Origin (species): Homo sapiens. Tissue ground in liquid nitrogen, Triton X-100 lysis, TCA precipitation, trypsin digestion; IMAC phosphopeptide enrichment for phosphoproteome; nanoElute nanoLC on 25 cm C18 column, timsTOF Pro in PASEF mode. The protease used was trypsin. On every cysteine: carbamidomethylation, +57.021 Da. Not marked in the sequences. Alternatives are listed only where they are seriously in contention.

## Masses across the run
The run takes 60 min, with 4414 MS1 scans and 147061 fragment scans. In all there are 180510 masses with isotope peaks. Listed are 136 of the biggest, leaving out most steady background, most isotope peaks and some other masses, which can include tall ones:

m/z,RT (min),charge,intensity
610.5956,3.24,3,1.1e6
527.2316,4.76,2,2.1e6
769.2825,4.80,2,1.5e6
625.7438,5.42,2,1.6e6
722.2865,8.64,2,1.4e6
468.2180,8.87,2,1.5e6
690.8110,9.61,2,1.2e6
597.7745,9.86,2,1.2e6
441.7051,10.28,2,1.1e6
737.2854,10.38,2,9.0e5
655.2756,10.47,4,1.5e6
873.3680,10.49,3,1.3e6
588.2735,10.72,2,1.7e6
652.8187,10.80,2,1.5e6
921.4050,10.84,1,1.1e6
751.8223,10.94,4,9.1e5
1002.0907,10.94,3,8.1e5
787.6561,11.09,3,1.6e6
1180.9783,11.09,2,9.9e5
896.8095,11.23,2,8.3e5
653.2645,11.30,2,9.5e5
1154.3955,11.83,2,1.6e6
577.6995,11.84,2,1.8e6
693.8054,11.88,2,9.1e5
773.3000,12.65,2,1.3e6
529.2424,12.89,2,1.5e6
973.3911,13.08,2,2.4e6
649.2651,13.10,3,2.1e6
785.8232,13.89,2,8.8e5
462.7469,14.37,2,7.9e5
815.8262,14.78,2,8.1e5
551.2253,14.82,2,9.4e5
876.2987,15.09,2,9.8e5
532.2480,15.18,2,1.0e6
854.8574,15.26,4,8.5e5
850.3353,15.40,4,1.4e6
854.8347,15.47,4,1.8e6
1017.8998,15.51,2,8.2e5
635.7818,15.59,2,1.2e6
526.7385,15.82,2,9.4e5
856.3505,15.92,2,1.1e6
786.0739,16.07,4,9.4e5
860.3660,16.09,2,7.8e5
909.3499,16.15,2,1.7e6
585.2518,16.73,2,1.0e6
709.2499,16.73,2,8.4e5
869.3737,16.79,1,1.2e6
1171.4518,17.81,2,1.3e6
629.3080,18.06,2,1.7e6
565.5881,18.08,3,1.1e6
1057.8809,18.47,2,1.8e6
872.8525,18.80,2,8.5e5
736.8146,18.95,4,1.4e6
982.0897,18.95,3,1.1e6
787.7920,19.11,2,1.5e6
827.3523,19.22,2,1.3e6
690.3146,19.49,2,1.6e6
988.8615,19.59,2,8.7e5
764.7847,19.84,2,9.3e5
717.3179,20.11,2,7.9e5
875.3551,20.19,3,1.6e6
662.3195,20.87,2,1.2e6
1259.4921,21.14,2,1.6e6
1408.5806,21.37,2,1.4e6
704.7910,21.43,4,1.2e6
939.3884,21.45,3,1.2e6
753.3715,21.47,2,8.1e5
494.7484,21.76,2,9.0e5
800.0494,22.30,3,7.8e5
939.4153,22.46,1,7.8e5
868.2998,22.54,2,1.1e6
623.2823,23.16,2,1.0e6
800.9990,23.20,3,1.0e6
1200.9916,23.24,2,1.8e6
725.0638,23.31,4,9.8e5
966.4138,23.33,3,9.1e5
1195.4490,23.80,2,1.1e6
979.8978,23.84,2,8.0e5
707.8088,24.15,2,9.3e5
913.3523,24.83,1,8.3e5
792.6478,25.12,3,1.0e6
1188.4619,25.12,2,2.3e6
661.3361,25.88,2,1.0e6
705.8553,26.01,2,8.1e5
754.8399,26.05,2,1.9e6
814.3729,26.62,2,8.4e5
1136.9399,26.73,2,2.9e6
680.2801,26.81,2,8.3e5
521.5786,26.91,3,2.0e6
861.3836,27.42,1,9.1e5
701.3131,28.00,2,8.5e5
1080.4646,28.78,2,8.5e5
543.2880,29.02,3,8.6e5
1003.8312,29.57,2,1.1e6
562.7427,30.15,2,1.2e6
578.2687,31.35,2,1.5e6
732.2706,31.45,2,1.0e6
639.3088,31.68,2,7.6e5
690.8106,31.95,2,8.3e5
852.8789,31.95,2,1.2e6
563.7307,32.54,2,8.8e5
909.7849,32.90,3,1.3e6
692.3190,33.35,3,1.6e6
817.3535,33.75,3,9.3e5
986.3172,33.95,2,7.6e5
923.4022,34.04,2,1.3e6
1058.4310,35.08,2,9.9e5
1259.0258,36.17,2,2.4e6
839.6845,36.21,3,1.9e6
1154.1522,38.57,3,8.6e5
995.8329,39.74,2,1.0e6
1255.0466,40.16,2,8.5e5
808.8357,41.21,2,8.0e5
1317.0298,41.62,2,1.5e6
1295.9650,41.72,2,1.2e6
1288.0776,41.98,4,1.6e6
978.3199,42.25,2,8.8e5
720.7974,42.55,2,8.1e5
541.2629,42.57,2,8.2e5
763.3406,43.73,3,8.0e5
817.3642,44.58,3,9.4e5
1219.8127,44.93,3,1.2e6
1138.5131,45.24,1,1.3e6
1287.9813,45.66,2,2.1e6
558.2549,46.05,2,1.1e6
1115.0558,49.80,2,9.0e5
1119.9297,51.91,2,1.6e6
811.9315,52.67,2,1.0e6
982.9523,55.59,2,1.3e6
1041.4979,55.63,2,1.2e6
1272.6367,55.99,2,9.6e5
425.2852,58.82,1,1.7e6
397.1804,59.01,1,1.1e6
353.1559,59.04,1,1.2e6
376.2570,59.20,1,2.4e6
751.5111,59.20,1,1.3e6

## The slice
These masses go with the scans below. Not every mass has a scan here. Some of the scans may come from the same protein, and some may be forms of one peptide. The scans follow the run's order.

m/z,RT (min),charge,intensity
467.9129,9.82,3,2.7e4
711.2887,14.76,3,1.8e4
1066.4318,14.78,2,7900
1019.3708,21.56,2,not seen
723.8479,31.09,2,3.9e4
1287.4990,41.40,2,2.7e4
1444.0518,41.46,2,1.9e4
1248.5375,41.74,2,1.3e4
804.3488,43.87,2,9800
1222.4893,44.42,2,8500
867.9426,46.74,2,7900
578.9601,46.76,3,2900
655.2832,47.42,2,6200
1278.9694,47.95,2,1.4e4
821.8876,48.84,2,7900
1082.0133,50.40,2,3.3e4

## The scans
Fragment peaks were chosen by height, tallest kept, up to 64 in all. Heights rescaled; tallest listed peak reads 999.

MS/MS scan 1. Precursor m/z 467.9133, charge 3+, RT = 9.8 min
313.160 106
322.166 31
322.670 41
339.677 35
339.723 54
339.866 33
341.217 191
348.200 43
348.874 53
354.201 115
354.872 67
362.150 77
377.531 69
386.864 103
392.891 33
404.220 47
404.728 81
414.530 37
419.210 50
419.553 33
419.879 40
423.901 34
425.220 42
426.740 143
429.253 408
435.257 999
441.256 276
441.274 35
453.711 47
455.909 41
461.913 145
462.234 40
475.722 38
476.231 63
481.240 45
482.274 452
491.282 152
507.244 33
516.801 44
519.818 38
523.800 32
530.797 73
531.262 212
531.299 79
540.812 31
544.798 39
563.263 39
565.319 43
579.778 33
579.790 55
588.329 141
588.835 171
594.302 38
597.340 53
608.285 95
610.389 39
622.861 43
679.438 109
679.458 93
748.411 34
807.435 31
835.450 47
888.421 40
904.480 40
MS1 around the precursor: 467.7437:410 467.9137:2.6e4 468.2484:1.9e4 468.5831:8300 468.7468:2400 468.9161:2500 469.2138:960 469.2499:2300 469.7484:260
Match: RES(ph)GGRPIKPPK, probable, 90%
Marked peaks: {"prec-H3PO4+++": 435.257, "b9-H3PO4++": 482.274, "b9++": 531.262, "y3+": 341.217, "prec-H2O+++": 461.913, "b6-H3PO4++": 313.160, "y6+": 679.458, "b10-H3PO4++ 13C": 531.299, "b6++": 362.150, "b10-H3PO4++": 530.797, "b10++": 579.790, "b8-H3PO4+": 835.450, "prec-NH3+++": 462.234}

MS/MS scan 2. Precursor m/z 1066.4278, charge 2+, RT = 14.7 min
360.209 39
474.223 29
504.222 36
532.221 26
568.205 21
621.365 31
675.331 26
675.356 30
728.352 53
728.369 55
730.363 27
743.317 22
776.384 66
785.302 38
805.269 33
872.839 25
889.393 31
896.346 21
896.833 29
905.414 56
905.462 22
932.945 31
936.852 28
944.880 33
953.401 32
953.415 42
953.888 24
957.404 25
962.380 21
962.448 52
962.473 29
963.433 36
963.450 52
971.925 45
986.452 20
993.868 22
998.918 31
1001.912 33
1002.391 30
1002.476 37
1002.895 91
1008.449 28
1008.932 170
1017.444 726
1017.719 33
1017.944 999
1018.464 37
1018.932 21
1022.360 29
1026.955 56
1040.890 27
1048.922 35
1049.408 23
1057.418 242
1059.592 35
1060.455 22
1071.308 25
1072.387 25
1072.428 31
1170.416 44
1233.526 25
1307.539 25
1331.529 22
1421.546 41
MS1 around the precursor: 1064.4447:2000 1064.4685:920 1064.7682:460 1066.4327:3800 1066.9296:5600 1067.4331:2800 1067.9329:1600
Match: EVLRDDCS(ph)DGETREENK, confident, 99%
Marked peaks: {"prec-H3PO4++ 13C": 1017.944, "prec-H3PO4++": 1017.444, "prec-H2O++": 1057.418, "y6+": 776.384, "y7+": 905.414, "b6+": 728.352, "y8+ 13C": 963.450, "y8+": 962.448, "b9+": 1170.416, "y12-H3PO4+": 1421.546, "y16++": 1001.912, "b9-H3PO4+": 1072.428, "y5+": 675.331, "b8-H3PO4+": 957.404, "y9-NH3+": 1060.455}

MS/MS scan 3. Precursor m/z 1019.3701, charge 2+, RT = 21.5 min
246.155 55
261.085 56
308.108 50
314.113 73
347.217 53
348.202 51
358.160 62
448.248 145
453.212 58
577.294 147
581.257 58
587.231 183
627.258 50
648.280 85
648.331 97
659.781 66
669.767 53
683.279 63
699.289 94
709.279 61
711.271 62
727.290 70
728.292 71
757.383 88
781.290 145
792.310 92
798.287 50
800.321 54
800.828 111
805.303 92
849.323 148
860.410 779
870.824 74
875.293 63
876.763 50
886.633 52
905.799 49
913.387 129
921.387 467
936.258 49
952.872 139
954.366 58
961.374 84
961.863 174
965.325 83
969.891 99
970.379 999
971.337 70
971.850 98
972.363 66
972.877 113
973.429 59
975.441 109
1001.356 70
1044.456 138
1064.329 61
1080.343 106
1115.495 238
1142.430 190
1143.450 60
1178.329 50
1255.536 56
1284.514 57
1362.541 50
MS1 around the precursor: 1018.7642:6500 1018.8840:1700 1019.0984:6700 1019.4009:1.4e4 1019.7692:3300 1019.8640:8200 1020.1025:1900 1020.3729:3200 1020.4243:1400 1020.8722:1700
Match: LEDNDS(ph)AAS(ph)DPDAETTAR, confident, 99%
Marked peaks: {"prec-H3PO4++": 970.379, "y8+": 860.410, "y11-H3PO4+": 1115.495, "y10+": 1142.430, "b5+": 587.231, "y16-H3PO4++": 849.323, "y5+": 577.294, "y4+": 448.248, "y10-H3PO4+": 1044.456, "y9+": 975.441, "b10-H3PO4+": 1080.343, "y6+": 648.331, "b9-H3PO4+": 965.325, "b7-H3PO4+": 727.290, "b3+": 358.160, "y12+": 1284.514, "y2+": 246.155, "b10+": 1178.329}

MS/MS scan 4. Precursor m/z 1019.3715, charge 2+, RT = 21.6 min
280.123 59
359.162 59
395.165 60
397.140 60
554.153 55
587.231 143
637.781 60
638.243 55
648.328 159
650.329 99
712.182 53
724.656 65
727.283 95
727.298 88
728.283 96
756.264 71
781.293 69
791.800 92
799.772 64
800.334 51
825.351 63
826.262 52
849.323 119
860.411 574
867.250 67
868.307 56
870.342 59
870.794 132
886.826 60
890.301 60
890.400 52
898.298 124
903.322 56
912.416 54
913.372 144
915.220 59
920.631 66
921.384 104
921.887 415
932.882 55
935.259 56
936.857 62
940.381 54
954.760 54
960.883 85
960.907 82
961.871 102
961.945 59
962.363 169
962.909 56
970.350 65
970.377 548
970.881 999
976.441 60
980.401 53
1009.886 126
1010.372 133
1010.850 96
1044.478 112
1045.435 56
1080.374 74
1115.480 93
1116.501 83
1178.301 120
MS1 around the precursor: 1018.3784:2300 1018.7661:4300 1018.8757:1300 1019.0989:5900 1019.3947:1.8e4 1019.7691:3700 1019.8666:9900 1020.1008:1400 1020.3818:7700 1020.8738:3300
The same precursor as scan 3 and at about the same time. Recurring here: scan 3's b5+, y6+ and y8+.
Match: LEDNDS(ph)AAS(ph)DPDAETTAR, probable, 90%
Marked peaks: {"prec-H3PO4++ 13C": 970.881, "y8+": 860.411, "prec-H3PO4++": 970.377, "y6+": 648.328, "b5+": 587.231, "prec-H2O++": 1010.372, "y16++": 898.298, "y16-H3PO4++": 849.323, "y10-H3PO4+": 1044.478, "prec-NH3++": 1010.850, "b7-H3PO4+": 727.283, "y11-H3PO4+": 1115.480, "y15-H3PO4++": 791.800}

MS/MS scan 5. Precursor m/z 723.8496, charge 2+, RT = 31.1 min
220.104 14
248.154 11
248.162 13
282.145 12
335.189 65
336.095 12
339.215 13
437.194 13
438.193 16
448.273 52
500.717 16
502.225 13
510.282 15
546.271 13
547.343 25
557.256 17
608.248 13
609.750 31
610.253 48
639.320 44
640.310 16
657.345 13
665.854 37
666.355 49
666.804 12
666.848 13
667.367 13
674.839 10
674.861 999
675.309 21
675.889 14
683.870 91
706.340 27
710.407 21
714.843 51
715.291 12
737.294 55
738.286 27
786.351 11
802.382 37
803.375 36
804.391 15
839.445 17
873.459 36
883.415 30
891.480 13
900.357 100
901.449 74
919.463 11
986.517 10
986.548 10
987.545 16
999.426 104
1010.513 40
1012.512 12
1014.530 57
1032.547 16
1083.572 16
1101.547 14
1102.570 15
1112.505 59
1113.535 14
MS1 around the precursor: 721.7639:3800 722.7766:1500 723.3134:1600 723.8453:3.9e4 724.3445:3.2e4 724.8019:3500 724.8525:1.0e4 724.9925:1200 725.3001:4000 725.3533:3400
Match: RLS(ph)GNEYVLSTK, confident, 99%
Marked peaks: {"prec-H3PO4++": 674.861, "b8+": 999.426, "b7+": 900.357, "b8-H3PO4+": 901.449, "y3+": 335.189, "b9+": 1112.505, "b9-H3PO4+": 1014.530, "b6+": 737.294, "y4+": 448.273, "prec-H2O++": 714.843, "b6-H3PO4+": 639.320, "y9+": 1010.513, "b7-H3PO4+": 802.382, "y5+": 547.343, "y6+": 710.407, "y7+": 839.445, "b5-H3PO4+": 510.282, "y2+": 248.162, "b5+": 608.248, "b3+": 437.194, "b3-H3PO4+": 339.215}

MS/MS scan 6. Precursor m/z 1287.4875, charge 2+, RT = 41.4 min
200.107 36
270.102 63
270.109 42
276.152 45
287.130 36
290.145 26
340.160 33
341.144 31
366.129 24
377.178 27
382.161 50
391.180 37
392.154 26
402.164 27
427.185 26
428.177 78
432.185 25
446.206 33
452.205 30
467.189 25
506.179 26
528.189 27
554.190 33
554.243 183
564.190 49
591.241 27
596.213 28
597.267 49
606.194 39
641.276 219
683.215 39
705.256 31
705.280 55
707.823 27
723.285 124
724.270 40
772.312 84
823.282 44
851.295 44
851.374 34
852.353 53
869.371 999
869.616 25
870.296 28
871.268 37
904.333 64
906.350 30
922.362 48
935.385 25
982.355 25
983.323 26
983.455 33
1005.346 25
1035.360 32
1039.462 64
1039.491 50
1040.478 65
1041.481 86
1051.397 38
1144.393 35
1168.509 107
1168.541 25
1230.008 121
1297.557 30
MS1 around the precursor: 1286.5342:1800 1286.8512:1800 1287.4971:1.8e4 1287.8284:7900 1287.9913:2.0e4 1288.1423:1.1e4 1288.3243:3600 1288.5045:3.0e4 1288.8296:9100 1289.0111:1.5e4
Match: QASASYDS(ph)EEEEEGLPMSYDEK, confident, 98%
Marked peaks: {"y7+": 869.371, "y5+": 641.276, "y4+": 554.243, "b7+": 723.285, "y10+": 1168.509, "y6+": 772.312, "b5-NH3+": 428.177, "y9+": 1039.462, "b7-H2O+": 705.280, "y7-NH3+": 852.353, "y2+": 276.152, "b3-NH3+": 270.109, "y3+": 391.180, "b3+": 287.130, "y7-H2O+": 851.374, "b4-H2O+": 340.160, "b4-NH3+": 341.144, "y11+": 1297.557, "b6-NH3+": 591.241, "b5-H2O+": 427.185, "internal-SYD": 366.129}

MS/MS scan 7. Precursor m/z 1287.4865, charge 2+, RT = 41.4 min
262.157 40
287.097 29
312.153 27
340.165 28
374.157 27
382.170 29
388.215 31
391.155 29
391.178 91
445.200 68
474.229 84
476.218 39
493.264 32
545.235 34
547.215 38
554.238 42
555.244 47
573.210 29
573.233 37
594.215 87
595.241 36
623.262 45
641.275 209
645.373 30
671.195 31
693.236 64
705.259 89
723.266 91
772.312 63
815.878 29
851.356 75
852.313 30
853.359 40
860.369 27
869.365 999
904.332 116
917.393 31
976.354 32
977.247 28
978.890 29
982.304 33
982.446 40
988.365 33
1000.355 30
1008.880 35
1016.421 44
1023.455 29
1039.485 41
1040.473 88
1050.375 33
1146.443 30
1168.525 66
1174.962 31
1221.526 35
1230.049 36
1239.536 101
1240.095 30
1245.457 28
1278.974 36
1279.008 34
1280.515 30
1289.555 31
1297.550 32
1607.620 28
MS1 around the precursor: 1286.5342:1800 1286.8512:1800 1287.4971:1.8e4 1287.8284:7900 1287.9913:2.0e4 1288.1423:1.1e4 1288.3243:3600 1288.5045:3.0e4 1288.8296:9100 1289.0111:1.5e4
The same precursor as scan 6 and at about the same time. Recurring here: that scan's y3+, y4+, y5+, y6+, y7+ and y11+.
Match: QASASYDS(ph)EEEEEGLPMSYDEK, likely, 65%; or QASAS(ph)YDSEEEEEGLPMSYDEK, unlikely, 15%; or QAS(ph)ASYDSEEEEEGLPMSYDEK, unlikely, 5%
Same sequence; the site is what is uncertain.
Marked peaks (best match): {"y7+": 869.365, "y5+": 641.275, "y3+": 391.178, "internal-PMSYD": 594.215, "y7-H2O+": 851.356, "b5+": 445.200, "y6+": 772.312, "y5-H2O+": 623.262, "y4+": 554.238, "y8+": 982.446, "prec-NH3++": 1278.974, "y11+": 1297.550, "y11-NH3+": 1280.515, "b15-H3PO4+": 1607.620, "y3-NH3+": 374.157}

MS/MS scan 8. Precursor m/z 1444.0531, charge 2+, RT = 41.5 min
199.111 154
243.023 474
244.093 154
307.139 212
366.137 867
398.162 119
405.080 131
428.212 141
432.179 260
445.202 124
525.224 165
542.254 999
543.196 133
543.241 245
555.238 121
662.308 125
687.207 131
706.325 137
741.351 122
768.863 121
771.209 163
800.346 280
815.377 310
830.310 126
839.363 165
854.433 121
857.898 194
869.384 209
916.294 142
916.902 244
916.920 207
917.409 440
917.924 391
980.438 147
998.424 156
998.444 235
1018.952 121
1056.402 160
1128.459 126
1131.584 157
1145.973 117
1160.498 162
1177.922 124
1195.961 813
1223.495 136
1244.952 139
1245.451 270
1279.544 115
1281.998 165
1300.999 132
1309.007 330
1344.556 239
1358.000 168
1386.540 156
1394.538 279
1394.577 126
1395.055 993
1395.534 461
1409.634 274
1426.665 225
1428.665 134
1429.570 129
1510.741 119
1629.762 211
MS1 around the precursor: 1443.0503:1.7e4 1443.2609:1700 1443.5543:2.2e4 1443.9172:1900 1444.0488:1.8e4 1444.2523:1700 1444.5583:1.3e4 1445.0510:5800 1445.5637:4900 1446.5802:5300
Match: GAESSRSSEESSSDSGSSDS(ph)EEERATR as its M+1 isotope, unlikely, 15%; or GAESSRSSEESSSDSGSS(ph)DSEEERATR as its M+1 isotope, unlikely, 10%; or GAESSRSSEESSS(ph)DSGSSDSEEERATR as its M+1 isotope, unlikely, 5%
Same sequence; the site is what is uncertain.
Marked peaks (best match): {"b5+": 432.179, "y12-NH3+": 1386.540, "prec-H3PO4++": 1394.577}

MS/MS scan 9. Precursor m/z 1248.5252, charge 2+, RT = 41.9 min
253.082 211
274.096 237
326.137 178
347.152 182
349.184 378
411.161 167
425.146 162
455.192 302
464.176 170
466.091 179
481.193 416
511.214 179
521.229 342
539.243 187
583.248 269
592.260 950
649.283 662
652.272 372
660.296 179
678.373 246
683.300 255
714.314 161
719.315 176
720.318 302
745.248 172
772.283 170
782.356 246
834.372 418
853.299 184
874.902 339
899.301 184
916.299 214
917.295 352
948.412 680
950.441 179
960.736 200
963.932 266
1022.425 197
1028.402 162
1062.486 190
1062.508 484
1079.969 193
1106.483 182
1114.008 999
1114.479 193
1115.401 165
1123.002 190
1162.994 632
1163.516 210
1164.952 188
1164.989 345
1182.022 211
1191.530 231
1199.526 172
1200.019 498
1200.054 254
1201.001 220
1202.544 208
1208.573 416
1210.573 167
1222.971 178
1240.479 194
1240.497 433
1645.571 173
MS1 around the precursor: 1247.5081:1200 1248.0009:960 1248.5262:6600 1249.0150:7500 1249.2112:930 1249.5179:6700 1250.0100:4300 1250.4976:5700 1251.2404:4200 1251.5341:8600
Match: GNPGEQS(ph)PSPEQFINNAGAGDSSR, likely, 70%; or GNPGEQSPS(ph)PEQFINNAGAGDSSR, unlikely, 30%
Same sequence; the site is what is uncertain.
Marked peaks (best match): {"y22-H3PO4++": 1114.008, "y6+": 592.260, "y10+": 948.412, "y7+": 649.283, "y22++": 1162.994, "y9+": 834.372, "y12+": 1208.573, "y3+": 349.184, "b7-H3PO4+": 652.272, "b9-NH3+": 917.295, "y5+": 521.229, "b5+": 455.192, "y8+": 720.318, "b6+": 583.248, "y12-NH3+": 1191.530, "y21++": 1114.479, "internal-PSPEQ": 539.243, "y13-NH3++": 660.296, "prec-H3PO4++": 1199.526}

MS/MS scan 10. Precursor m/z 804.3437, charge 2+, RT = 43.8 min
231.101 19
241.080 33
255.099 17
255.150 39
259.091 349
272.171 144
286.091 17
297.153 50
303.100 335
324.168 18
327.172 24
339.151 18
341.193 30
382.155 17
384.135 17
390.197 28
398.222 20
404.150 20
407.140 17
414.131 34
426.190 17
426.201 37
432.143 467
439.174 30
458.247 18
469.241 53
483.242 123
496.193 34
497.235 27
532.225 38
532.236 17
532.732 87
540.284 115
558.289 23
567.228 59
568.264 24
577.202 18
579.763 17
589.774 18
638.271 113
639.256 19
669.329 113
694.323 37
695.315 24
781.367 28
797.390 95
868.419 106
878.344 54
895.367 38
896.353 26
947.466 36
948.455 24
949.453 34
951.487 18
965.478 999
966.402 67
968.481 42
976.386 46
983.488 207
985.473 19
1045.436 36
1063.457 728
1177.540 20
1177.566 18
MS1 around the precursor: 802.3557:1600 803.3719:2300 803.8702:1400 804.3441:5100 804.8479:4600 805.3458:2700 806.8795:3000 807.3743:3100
Match: (ac)-MEEIPAQEAAGS(ph)PR, confident, 99%
Marked peaks: {"y10-H3PO4+": 965.478, "y10+": 1063.457, "b3+": 432.143, "internal-EE": 259.091, "b2+": 303.100, "y2+": 272.171, "y10-H3PO4++": 483.242, "y6-H3PO4+": 540.284, "y6+": 638.271, "y7-H3PO4+": 669.329, "y9-H3PO4+": 868.419, "y8-H3PO4+": 797.390, "y9+": 966.402, "y5+": 567.228, "y8-NH3+": 878.344, "y8+": 895.367, "internal-PAQE": 426.201, "y10-H2O+": 1045.436, "b3-H2O+": 414.131, "y4+": 496.193, "internal-EE-H2O": 241.080, "y3-H3PO4+": 341.193, "y3+": 439.174, "internal-PAQEA": 497.235, "a3+": 404.150, "y10++": 532.236, "y11-H2O++": 579.763}

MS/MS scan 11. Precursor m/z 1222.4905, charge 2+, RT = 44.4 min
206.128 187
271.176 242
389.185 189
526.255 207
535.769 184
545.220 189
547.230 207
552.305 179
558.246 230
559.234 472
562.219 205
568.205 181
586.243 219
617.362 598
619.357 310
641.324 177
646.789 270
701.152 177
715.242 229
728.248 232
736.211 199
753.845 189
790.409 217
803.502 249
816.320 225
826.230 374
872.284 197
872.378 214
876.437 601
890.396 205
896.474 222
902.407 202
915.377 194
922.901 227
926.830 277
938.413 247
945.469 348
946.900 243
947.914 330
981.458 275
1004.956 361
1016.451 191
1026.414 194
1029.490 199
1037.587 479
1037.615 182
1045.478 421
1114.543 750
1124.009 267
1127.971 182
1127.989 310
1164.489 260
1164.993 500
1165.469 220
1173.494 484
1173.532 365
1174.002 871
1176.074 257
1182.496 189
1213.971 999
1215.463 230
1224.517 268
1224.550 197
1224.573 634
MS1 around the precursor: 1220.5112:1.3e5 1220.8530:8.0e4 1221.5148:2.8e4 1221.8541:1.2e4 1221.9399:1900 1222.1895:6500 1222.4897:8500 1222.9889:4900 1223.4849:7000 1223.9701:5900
Match: (pyro)-QCS(ph)LNCISSGCHTSGDSLELR, likely, 75%; or (pyro)-QCSLNCIS(ph)SGCHTSGDSLELR, unlikely, 10%; or (pyro)-QCSLNCISS(ph)GCHTSGDSLELR, unlikely, 5%
Same sequence; the site is what is uncertain.
Marked peaks (best match): {"prec-NH3++": 1213.971, "prec-H3PO4++ 13C": 1174.002, "y10+": 1114.543, "y8+": 876.437, "y5+": 617.362, "prec-H3PO4++": 1173.494, "b6+": 826.230, "y17-NH3++": 938.413, "y17++": 946.900, "y2-NH3+": 271.176, "b6-H3PO4+": 728.248, "b5-H3PO4+": 568.205}

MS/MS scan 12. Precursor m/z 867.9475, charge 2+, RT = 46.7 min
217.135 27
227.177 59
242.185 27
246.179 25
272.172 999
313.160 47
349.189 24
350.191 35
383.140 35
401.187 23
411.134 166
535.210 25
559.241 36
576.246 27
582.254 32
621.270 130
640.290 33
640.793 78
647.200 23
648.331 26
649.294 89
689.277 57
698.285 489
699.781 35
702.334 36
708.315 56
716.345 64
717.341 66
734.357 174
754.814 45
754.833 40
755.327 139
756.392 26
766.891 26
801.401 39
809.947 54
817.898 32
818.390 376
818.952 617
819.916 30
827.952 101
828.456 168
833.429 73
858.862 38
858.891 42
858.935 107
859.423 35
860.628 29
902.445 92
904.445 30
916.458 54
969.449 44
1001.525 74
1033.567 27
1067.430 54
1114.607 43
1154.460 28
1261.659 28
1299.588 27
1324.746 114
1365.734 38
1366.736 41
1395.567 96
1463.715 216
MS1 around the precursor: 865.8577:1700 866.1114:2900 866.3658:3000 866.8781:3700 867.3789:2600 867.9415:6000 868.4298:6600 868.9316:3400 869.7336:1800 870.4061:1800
Match: SRS(ph)PLLVTVVESDPR, likely, 80%; or S(ph)RSPLLVTVVESDPR, unlikely, 20%
Same sequence; the site is what is uncertain.
Marked peaks (best match): {"y2+": 272.172, "prec-H3PO4++": 818.952, "b13+": 1463.715, "b6+": 734.357, "b3+": 411.134, "b5+": 621.270, "y12+": 1324.746, "prec-H2O++": 858.935, "y8+": 902.445, "y9+": 1001.525, "b7+": 833.429, "b6-NH3+": 717.341, "b6-H2O+": 716.345, "b8-H2O+": 916.458, "b3-H3PO4+": 313.160, "y10+": 1114.607, "b13-H3PO4+ 13C": 1366.736, "y7+": 801.401, "b13-H3PO4+": 1365.734, "y6+": 702.334, "a3+": 383.140, "prec-NH3++": 859.423, "b11+": 1261.659}

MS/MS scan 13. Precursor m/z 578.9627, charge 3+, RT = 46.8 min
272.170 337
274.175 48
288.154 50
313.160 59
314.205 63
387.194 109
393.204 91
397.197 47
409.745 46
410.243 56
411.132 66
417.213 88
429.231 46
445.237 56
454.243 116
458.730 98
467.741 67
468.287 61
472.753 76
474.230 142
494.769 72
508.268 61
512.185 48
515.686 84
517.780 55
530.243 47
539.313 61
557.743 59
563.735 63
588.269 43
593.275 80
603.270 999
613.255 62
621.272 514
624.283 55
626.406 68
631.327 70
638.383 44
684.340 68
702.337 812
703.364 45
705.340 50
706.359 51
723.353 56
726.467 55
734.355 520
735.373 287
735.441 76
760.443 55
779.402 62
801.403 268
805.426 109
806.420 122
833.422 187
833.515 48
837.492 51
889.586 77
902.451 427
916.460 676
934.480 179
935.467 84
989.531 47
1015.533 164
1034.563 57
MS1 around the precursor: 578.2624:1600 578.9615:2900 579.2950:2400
Match: SRS(ph)PLLVTVVESDPR, probable, 90%; or S(ph)RSPLLVTVVESDPR, unlikely, 10%
Same sequence; the site is what is uncertain.
Marked peaks (best match): {"y5+": 603.270, "y6+": 702.337, "b8-H2O+": 916.460, "b6+": 734.355, "b5+": 621.272, "y8+": 902.451, "y2+": 272.170, "y7+": 801.403, "b7+": 833.422, "b9-H2O+": 1015.533, "y4+": 474.230, "y3+": 387.194, "a7+": 805.426, "b8-H2O++": 458.730, "b7++": 417.213, "a5+": 593.275, "b7-H3PO4+": 735.441, "b11++": 631.327, "b8++": 467.741, "b3+": 411.132, "internal-LVT": 314.205, "b9-H2O++": 508.268, "b9-H3PO4++": 468.287, "b3-H3PO4+": 313.160, "b13-H2O++": 723.353, "a6+": 706.359, "internal-TVVE": 429.231}

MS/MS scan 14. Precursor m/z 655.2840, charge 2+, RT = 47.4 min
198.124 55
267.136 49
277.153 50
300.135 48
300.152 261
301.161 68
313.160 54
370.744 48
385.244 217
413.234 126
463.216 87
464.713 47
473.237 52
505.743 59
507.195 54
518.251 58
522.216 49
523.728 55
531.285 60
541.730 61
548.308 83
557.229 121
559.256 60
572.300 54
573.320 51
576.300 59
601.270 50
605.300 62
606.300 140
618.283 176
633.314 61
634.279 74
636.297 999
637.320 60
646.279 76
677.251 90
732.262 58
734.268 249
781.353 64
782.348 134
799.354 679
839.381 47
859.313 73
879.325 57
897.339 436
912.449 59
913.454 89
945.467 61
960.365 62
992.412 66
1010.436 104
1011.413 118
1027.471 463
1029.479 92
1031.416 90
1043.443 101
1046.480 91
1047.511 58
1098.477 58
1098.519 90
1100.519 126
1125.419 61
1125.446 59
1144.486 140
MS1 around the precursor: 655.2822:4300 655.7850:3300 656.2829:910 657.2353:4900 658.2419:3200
Match: LADLYGS(ph)KDTF, confident, 98%
Marked peaks: {"y6-H3PO4+": 636.297, "y7-H3PO4+": 799.354, "y9-H3PO4+": 1027.471, "y7+": 897.339, "b3+": 300.152, "y6+": 734.268, "a4+": 385.244, "prec-H3PO4++": 606.300, "b10+": 1144.486, "b4+": 413.234, "y8+": 1010.436, "b9+": 1043.443, "y5+": 677.251, "y10-H3PO4+": 1098.519, "internal-ADLY": 463.216, "a5+": 548.308, "prec-H2O++": 646.279, "y8-H2O+": 992.412, "b6+": 633.314, "b9-H3PO4+": 945.467, "b5+": 576.300, "y8-H3PO4+": 912.449, "y9+": 1125.446, "y7-H2O+": 879.325, "b9-H3PO4++": 473.237, "internal-LY": 277.153, "y2+": 267.136, "b9++": 522.216, "b8++": 464.713}

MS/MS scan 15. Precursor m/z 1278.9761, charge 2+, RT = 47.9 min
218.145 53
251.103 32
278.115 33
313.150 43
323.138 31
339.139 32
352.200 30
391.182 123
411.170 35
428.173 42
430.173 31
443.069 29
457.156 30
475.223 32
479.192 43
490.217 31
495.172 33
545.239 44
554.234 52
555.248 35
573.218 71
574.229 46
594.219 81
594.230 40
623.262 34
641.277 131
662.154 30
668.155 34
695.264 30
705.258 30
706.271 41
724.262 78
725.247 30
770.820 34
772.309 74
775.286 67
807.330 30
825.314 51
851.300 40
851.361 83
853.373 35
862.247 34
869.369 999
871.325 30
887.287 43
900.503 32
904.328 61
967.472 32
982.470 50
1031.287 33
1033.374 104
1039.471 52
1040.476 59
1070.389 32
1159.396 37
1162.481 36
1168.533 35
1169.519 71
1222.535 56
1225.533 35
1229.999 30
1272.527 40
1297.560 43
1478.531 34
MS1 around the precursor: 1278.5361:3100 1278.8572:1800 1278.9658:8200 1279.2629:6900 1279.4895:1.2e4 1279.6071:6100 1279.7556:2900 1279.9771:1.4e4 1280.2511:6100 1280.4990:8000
Relative to scan 6, this peptide measures about 17.02 Da lighter. The peaks in common include scan 6's y3+, y5+, y6+, y7+, y9+, y10+ and y11+. Shifted by that mass: scan 6's b7+ to 706.271.
Match: (pyro)-QASASYDS(ph)EEEEEGLPMSYDEK, confident, 98%
Marked peaks: {"y7+": 869.369, "y5+": 641.277, "y3+": 391.182, "b10-H3PO4+": 1033.374, "y7-H2O+": 851.361, "internal-PMSYD": 594.219, "y6+": 772.309, "b8-H3PO4+": 775.286, "b9-H3PO4+": 904.328, "y9+ 13C": 1040.476, "y9+": 1039.471, "y8+": 982.470, "internal-PMSY": 479.192, "y11+": 1297.560, "b5+": 428.173, "b7+": 706.271, "y10+": 1168.533, "y5-H2O+": 623.262, "internal-SYDE": 495.172, "internal-SY": 251.103, "b4-H2O+": 323.138, "prec-H3PO4++": 1229.999}

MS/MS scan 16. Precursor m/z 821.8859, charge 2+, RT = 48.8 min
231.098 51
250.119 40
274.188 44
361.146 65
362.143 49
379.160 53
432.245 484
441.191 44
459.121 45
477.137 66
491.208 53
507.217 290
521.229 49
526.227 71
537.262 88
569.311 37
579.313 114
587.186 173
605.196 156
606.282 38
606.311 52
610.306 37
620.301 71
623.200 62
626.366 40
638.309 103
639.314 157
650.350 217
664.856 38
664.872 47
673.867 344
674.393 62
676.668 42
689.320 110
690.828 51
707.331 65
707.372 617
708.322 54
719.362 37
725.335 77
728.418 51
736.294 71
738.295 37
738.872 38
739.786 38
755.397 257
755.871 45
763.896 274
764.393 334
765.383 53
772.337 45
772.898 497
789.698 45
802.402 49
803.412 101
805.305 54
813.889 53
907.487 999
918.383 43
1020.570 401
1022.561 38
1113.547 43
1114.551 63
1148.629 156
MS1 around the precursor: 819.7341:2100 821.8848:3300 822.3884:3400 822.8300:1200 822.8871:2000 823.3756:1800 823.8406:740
Match: ES(ph)PTQISIGAFPSTK, confident, 99%
Marked peaks: {"y9+": 907.487, "y7+": 707.372, "prec-H3PO4++": 772.898, "y4+": 432.245, "y10+": 1020.570, "y13++": 673.867, "y6+": 650.350, "y11+": 1148.629, "b5-H2O+": 605.196, "y5+": 579.313, "b6-H3PO4+": 638.309, "b6+": 736.294, "b4-H2O+": 477.137, "b5+": 623.200, "b7-H2O+": 805.305, "b11-H3PO4+": 1113.547}

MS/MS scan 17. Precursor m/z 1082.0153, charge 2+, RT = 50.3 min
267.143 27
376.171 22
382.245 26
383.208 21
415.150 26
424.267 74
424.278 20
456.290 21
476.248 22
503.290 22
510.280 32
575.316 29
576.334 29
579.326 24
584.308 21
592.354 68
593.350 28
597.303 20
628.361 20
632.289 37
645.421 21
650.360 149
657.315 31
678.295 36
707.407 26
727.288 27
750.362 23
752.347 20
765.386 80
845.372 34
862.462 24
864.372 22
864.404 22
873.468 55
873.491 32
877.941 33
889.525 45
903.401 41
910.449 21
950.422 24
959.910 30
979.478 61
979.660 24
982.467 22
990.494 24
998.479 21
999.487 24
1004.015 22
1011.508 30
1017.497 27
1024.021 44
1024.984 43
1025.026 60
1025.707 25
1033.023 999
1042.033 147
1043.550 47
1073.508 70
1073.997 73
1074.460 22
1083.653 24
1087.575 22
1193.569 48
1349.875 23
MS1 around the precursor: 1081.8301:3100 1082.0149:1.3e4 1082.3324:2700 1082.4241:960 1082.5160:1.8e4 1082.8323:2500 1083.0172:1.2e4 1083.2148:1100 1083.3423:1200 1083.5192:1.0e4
Match: PGLRPAPNS(ph)VDVDDFINTR, probable, 90%
Marked peaks: {"prec-H3PO4++": 1033.023, "y5+": 650.360, "y6+": 765.386, "b4+": 424.267, "prec-NH3++": 1073.508, "b6+": 592.354, "y8+": 979.478, "y10+": 1193.569, "y18-NH3++": 1024.984, "internal-FINT": 476.248, "y4+": 503.290}

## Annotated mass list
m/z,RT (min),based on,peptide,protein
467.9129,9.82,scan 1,RES(ph)GGRPIKPPK,BRD3
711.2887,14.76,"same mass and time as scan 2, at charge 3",EVLRDDCS(ph)DGETREENK,ZNF655
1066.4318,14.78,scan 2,EVLRDDCS(ph)DGETREENK,ZNF655
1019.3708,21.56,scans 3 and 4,LEDNDS(ph)AAS(ph)DPDAETTAR,CEP41
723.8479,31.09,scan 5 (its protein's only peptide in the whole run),RLS(ph)GNEYVLSTK,PDE8A (rests on one peptide)
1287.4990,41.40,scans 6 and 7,QASASYDS(ph)EEEEEGLPMSYDEK,BRD3
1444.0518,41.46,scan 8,GAESSRSSEESSSDSGSSDS(ph)EEERATR as its M+1 isotope (only a guess),"BRD3, if the peptide is right"
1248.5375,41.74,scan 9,GNPGEQS(ph)PSPEQFINNAGAGDSSR (site uncertain),CEP41
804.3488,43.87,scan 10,(ac)-MEEIPAQEAAGS(ph)PR,ZNF655 (or a close relative)
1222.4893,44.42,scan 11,(pyro)-QCS(ph)LNCISSGCHTSGDSLELR (site uncertain),TASOR2
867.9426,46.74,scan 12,SRS(ph)PLLVTVVESDPR (site uncertain),TASOR2
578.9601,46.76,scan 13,SRS(ph)PLLVTVVESDPR (site uncertain),TASOR2
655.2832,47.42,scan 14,LADLYGS(ph)KDTF,CDH11
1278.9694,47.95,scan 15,(pyro)-QASASYDS(ph)EEEEEGLPMSYDEK,BRD3
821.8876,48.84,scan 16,ES(ph)PTQISIGAFPSTK,TASOR2
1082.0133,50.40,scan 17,PGLRPAPNS(ph)VDVDDFINTR,CDH11

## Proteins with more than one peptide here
- Scans 1, 6, 7 and 15: 2 peptides of Bromodomain-containing protein 3 (BRD3, Q15059). These scans cover residues 279-290 and 556-577 of its 726 residues. Scan 8 may belong here too.
- Scans 2 and 10: 2 peptides of Isoform 3 of Zinc finger protein 655 (ZNF655, Q8N720-3). These scans cover residues 1-14 and 73-89 of its 526 residues. 1 of the peptides could also come from a close relative.
- Scans 3, 4 and 9: 2 peptides of Centrosomal protein of 41 kDa (CEP41, Q9BYV8). These scans cover residues 91-108 and 113-136 of its 373 residues.
- Scans 11, 12, 13 and 16: 3 peptides of Protein TASOR 2 (TASOR2, Q5VWN6). These scans cover residues 1218-1238, 2008-2022 and 2035-2049 of its 2430 residues.
- Scans 14 and 17: 2 peptides of Cadherin-11 (CDH11, P55287). These scans cover residues 706-724 and 782-792 of its 796 residues.